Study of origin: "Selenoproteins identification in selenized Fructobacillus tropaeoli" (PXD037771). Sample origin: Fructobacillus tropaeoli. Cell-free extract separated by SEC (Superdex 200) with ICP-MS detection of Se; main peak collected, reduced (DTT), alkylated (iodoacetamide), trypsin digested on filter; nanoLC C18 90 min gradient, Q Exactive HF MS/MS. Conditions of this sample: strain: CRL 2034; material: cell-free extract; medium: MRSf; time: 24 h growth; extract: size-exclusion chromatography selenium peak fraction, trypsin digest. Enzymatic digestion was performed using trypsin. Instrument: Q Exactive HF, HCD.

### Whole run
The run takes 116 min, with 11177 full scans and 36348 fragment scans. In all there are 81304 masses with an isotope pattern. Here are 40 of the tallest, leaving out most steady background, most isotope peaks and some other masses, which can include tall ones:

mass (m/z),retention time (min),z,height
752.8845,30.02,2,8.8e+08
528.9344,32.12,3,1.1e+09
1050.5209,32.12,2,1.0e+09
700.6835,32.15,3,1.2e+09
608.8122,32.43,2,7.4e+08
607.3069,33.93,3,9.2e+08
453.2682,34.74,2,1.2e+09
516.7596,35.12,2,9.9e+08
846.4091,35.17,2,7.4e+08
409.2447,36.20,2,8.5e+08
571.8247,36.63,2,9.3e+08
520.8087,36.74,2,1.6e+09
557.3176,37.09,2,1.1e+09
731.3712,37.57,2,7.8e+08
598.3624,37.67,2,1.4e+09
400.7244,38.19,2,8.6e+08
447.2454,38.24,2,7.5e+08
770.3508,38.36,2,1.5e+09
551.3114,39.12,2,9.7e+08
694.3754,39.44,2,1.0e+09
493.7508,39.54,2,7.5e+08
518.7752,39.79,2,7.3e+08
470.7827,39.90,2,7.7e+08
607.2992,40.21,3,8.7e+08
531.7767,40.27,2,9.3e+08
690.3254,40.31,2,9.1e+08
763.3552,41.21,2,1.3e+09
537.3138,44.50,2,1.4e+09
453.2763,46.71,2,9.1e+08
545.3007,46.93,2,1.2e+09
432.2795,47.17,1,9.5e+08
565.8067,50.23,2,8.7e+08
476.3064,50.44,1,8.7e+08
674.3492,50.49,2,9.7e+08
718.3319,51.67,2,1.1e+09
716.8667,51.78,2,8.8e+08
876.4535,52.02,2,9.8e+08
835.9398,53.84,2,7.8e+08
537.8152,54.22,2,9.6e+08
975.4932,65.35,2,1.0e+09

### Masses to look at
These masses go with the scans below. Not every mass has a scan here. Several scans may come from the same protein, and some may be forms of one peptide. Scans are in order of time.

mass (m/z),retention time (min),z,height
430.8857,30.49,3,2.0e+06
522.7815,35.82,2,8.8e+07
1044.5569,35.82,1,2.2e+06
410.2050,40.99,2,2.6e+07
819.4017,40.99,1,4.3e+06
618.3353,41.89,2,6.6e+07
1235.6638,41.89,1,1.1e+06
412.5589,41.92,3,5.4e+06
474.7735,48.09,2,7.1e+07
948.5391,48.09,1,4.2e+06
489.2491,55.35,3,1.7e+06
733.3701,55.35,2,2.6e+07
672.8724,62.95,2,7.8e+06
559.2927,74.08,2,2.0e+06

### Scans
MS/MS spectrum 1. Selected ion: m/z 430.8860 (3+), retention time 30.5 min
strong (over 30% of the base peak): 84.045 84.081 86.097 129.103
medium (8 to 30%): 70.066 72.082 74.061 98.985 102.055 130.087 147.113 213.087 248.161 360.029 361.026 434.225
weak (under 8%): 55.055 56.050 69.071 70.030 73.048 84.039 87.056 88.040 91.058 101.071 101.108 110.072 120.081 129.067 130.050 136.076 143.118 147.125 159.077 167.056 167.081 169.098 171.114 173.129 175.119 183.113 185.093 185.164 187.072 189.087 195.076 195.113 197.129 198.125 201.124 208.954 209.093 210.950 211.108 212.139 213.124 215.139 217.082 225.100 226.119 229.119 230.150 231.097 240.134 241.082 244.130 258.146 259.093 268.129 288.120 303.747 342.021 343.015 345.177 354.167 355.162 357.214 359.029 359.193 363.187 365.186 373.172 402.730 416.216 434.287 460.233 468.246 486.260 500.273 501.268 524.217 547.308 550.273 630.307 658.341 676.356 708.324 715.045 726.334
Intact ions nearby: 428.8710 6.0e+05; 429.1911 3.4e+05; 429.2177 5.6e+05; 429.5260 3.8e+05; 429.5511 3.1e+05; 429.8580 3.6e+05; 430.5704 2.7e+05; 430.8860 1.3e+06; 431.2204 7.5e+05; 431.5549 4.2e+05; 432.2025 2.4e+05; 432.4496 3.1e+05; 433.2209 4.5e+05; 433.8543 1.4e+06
Best match: EELDKELGETK - very strong
Protein: Predicted PurR-regulated permease PerM (PerM) (R53137_KAKDMLNK_00547, A0ABM9MRS0)
Annotated peaks: 86.097 is Imm-L/I; 129.103 is y1-H2O; 84.045 is Imm-E-H2O; 84.081 is Imm-K-NH3; 248.161 is y2; 434.225 is y4; 102.055 is a1; 147.113 is y1; 74.061 is y1++; 130.087 is y1-NH3; 241.082 is b2-H2O; 230.150 is y2-H2O; 231.097 is a2; 547.308 is y5; 676.356 is y6; 373.172 is internal-DKE; 726.334 is b6-H2O; 101.108 is Imm-K; 88.040 is Imm-D; 359.193 is y3-H2O; 658.341 is y6-H2O; 288.120 is internal-GET; 357.214 is internal-LDK; 259.093 is b2; 460.233 is y8++; 416.216 is y4-H2O; 354.167 is b3-H2O; 355.162 is internal-DKE-H2O; 402.730 is y7++

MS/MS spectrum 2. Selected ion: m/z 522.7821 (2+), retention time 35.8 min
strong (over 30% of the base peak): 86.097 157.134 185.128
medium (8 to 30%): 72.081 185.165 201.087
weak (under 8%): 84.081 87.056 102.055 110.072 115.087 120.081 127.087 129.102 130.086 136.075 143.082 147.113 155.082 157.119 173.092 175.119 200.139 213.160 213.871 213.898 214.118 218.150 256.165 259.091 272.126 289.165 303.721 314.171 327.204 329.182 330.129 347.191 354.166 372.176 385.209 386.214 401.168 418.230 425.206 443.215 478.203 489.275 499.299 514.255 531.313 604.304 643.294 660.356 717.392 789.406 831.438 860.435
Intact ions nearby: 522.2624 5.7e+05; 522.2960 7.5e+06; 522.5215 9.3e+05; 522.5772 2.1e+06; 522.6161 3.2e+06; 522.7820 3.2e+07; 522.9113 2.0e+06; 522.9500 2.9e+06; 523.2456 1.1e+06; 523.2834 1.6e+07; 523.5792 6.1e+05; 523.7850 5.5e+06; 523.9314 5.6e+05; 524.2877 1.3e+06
Best match: LAAEELAEAK - very strong
Protein: Large ribosomal subunit protein bL9 (rplI, A0A3F3H158)
Annotated peaks: 86.097 is Imm-L/I; 157.134 is a2; 185.128 is b2; 201.087 is internal-AE; 218.150 is y2; 418.230 is y4; 173.092 is internal-AE-CO; 660.356 is y6; 531.313 is y5; 256.165 is b3; 330.129 is internal-AEE; 347.191 is y3; 200.139 is y2-H2O; 860.435 is y8; 129.102 is y1-H2O; 143.082 is internal-AA; 329.182 is y3-H2O; 147.113 is y1; 115.087 is internal-AA-CO; 514.255 is b5; 443.215 is internal-AEEL; 272.126 is internal-AAE; 385.209 is b4; 102.055 is Imm-E; 401.168 is internal-AAEE; 354.166 is internal-EEL-H2O; 314.171 is internal-ELA; 130.086 is y1-NH3; 84.081 is Imm-K-NH3; 259.091 is internal-EE; 372.176 is internal-EEL; 789.406 is y7

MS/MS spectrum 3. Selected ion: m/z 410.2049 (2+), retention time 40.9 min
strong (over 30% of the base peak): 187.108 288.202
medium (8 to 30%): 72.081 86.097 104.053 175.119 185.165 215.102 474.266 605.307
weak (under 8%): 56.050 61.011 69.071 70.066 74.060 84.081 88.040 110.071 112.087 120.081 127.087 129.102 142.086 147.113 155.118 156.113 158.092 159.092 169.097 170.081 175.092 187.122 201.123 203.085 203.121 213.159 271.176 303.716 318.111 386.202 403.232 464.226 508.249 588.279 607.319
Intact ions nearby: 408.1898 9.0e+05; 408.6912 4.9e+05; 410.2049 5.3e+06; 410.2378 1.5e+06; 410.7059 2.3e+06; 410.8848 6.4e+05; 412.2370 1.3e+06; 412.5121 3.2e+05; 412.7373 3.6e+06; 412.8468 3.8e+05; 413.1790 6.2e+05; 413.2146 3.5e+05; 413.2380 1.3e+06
Best match: DVMADLR - very strong
Protein: Large ribosomal subunit protein bL9 (rplI, A0A3F3H158)
Annotated peaks: 187.108 is a2; 288.202 is y2; 86.097 is Imm-L/I; 72.081 is Imm-V; 605.307 is y5; 104.053 is Imm-M; 215.102 is b2; 175.119 is y1; 474.266 is y4; 403.232 is y3; 318.111 is internal-MAD; 88.040 is a1; 158.092 is y1-NH3; 271.176 is y2-NH3; 386.202 is y3-NH3; 203.085 is internal-MA; 112.087 is Imm-R-NH3; 588.279 is y5-NH3

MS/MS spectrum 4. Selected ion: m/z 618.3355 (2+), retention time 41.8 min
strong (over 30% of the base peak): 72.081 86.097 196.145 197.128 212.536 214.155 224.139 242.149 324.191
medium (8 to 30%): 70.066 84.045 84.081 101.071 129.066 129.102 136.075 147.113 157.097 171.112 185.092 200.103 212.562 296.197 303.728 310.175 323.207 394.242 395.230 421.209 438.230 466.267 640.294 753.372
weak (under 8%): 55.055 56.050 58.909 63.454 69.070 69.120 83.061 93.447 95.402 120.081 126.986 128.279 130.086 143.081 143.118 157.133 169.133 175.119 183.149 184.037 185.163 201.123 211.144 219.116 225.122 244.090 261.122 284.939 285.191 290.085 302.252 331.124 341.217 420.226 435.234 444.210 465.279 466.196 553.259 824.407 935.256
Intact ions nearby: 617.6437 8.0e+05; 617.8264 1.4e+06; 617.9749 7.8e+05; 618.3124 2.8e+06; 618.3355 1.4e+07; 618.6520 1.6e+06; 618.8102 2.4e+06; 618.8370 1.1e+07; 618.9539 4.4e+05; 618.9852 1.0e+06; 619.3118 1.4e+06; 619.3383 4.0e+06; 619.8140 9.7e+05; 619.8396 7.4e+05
Best match: QIVAALSDQYK - very strong
Protein: Large ribosomal subunit protein bL9 (rplI, A0A3F3H158)
Annotated peaks: 72.081 is Imm-V; 214.155 is a2; 86.097 is Imm-L/I; 242.149 is b2; 324.191 is b3-NH3; 224.139 is b2-H2O; 395.230 is b4-NH3; 640.294 is y5; 101.071 is a1; 147.113 is y1; 129.102 is y1-H2O; 438.230 is y3; 323.207 is b3-H2O; 753.372 is y6; 421.209 is y3-NH3; 136.075 is Imm-Y; 310.175 is y2; 171.112 is internal-VA; 84.081 is Imm-K-NH3; 84.045 is Imm-Q-NH3; 394.242 is b4-H2O; 466.267 is b5-NH3; 341.217 is b3; 824.407 is y7; 143.118 is internal-VA-CO; 465.279 is b5-H2O; 553.259 is y4; 331.124 is internal-SDQ; 130.086 is y1-NH3; 225.122 is b2-NH3; 143.081 is internal-AA; 444.210 is internal-LSDQ; 201.123 is internal-LS; 244.090 is internal-DQ

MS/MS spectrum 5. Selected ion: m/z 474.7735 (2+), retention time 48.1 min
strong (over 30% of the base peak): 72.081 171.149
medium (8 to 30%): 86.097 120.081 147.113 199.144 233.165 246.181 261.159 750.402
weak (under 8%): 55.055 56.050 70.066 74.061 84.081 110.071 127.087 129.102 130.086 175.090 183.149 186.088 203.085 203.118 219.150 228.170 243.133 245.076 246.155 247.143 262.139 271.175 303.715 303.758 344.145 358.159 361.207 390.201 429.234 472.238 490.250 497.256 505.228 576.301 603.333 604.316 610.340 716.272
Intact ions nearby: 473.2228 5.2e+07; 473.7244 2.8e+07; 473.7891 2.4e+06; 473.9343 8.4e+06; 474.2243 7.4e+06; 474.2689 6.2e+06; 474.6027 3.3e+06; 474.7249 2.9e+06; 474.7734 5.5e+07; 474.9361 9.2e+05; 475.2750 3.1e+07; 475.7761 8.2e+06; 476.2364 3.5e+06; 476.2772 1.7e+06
Best match: VVFLEDVK - very strong
Protein: Large ribosomal subunit protein bL9 (rplI, A0A3F3H158)
Annotated peaks: 72.081 is Imm-V; 171.149 is a2; 199.144 is b2; 246.181 is y2; 120.081 is Imm-F; 86.097 is Imm-L/I; 750.402 is y6; 233.165 is internal-FL-CO; 147.113 is y1; 261.159 is internal-FL; 505.228 is internal-FLED; 129.102 is y1-H2O; 603.333 is y5; 490.250 is y4; 358.159 is internal-LED; 361.207 is y3; 84.081 is Imm-K-NH3; 130.086 is y1-NH3; 219.150 is internal-VF-CO; 390.201 is internal-FLE; 472.238 is y4-H2O; 247.143 is internal-VF; 245.076 is internal-ED; 344.145 is internal-EDV; 228.170 is y2-H2O; 243.133 is internal-LE

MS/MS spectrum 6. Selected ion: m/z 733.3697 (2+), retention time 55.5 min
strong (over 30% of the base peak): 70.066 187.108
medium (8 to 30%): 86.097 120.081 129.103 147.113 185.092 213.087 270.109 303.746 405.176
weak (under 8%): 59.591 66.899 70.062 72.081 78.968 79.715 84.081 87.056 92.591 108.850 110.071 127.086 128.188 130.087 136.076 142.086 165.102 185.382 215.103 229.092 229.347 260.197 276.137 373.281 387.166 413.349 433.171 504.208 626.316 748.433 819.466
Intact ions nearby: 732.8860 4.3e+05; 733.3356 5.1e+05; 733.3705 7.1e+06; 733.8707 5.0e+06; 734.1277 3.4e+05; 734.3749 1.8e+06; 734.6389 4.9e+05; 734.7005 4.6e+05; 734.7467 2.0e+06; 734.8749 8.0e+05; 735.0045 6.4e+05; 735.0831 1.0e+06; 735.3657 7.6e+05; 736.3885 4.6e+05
Best match: DVPDGYANNFLIK - very strong
Protein: Large ribosomal subunit protein bL9 (rplI, A0A3F3H158)
Annotated peaks: 70.066 is Imm-P; 187.108 is a2; 86.097 is Imm-L/I; 213.087 is internal-PD; 147.113 is y1; 120.081 is Imm-F; 185.092 is internal-PD-CO; 270.109 is internal-PDG; 129.103 is y1-H2O; 260.197 is y2; 215.103 is b2; 72.081 is Imm-V; 84.081 is Imm-K-NH3; 433.171 is internal-PDGY; 130.087 is y1-NH3; 136.076 is Imm-Y; 819.466 is y7; 373.281 is y3; 626.316 is y11++; 748.433 is y6; 229.092 is internal-NN; 87.056 is Imm-N; 504.208 is internal-PDGYA

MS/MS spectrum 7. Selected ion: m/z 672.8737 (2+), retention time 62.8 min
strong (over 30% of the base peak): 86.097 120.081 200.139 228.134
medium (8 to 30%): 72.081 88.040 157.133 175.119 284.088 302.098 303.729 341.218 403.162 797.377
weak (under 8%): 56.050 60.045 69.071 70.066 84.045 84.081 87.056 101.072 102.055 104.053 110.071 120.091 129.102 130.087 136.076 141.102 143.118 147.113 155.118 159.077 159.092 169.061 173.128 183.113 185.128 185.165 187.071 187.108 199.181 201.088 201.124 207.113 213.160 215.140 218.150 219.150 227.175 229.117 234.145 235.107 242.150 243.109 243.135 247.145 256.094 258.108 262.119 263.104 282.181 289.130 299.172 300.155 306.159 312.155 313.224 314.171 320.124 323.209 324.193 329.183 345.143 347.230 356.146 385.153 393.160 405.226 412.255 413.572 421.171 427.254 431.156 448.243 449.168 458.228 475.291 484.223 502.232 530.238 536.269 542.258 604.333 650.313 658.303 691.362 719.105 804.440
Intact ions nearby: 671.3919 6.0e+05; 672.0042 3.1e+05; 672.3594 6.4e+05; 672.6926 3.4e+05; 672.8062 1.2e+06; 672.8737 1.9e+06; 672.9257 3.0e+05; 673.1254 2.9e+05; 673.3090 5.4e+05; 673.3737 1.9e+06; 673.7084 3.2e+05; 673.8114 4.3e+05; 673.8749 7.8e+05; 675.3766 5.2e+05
Best match: NLLAELSEQISK - very strong
Protein: Predicted PurR-regulated permease PerM (PerM) (R53137_KAKDMLNK_00547, A0ABM9MRS0)
Annotated peaks: 86.097 is Imm-L/I; 200.139 is a2; 228.134 is b2; 341.218 is b3; 157.133 is internal-LA-CO; 102.055 is Imm-E; 183.113 is internal-LS-H2O; 185.128 is internal-LA; 234.145 is y2; 129.102 is y1-H2O; 84.045 is Imm-E-H2O; 147.113 is y1; 84.081 is Imm-K-NH3; 314.171 is internal-LAE; 691.362 is y6; 101.072 is Imm-Q; 201.088 is internal-AE; 475.291 is y4; 199.181 is internal-LL-CO; 87.056 is a1; 345.143 is internal-SEQ; 201.124 is internal-LS; 323.209 is b3-H2O; 347.230 is y3; 130.087 is y1-NH3; 227.175 is internal-LL; 458.228 is internal-LSEQ; 412.255 is b4; 324.193 is b3-NH3; 604.333 is y5; 804.440 is y7; 313.224 is a3; 243.135 is internal-EL; 60.045 is Imm-S; 258.108 is internal-EQ; 215.140 is internal-EL-CO; 173.128 is internal-LS-CO; 329.183 is internal-QIS; 242.150 is internal-QI; 427.254 is internal-LLAE
Probably mixed in: EGDFVFNMVMR/2 at m/z 672.81, with 175.119 is y1; 187.071 is b2; 302.098 is b3; 306.159 is y2; 405.226 is y3; 449.168 is b4; 536.269 is y4; 650.313 is y5; 797.377 is y6

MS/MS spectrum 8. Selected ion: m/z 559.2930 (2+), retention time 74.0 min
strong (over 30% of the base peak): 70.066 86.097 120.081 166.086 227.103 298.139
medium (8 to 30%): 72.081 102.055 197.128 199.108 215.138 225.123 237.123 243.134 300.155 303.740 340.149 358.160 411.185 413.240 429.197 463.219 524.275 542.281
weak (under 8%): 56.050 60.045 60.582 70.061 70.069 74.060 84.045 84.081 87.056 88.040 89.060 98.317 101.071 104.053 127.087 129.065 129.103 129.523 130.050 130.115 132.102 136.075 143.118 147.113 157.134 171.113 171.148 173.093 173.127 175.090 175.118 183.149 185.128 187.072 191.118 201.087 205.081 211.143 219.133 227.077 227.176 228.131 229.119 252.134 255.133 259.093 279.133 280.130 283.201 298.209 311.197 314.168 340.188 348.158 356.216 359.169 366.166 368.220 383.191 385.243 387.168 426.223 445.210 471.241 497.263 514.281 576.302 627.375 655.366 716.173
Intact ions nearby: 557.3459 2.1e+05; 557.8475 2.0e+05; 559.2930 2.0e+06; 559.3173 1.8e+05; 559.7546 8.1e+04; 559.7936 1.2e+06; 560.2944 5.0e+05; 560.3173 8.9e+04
Best match: no reliable match

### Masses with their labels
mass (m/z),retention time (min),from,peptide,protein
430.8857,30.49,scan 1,EELDKELGETK,Predicted PurR-regulated permease PerM (PerM) (A0ABM9MRS0)
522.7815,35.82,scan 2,LAAEELAEAK,rplI
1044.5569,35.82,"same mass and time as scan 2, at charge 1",LAAEELAEAK,rplI
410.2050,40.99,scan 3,DVMADLR,rplI
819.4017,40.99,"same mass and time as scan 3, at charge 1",DVMADLR,rplI
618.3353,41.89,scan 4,QIVAALSDQYK,rplI
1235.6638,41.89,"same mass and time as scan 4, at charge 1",QIVAALSDQYK,rplI
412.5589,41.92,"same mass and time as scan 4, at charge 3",QIVAALSDQYK,rplI
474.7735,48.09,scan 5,VVFLEDVK,rplI
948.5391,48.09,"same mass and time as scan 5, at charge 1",VVFLEDVK,rplI
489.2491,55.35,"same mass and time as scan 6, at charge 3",DVPDGYANNFLIK,rplI
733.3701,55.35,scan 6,DVPDGYANNFLIK,rplI
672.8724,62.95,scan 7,NLLAELSEQISK,Predicted PurR-regulated permease PerM (PerM) (A0ABM9MRS0)
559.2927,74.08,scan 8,unlabelled,-

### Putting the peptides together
- Scans 1 and 7: 2 peptides of Predicted PurR-regulated permease PerM (PerM) (R53137_KAKDMLNK_00547, A0ABM9MRS0). These scans cover residues 219-230 and 376-386 of its 386 residues.
- Scans 2, 3, 4, 5 and 6: 5 peptides of Large ribosomal subunit protein bL9 (rplI, A0A3F3H158). These scans cover residues 3-10, 20-32, 57-66, 99-109 and 138-144 of its 150 residues.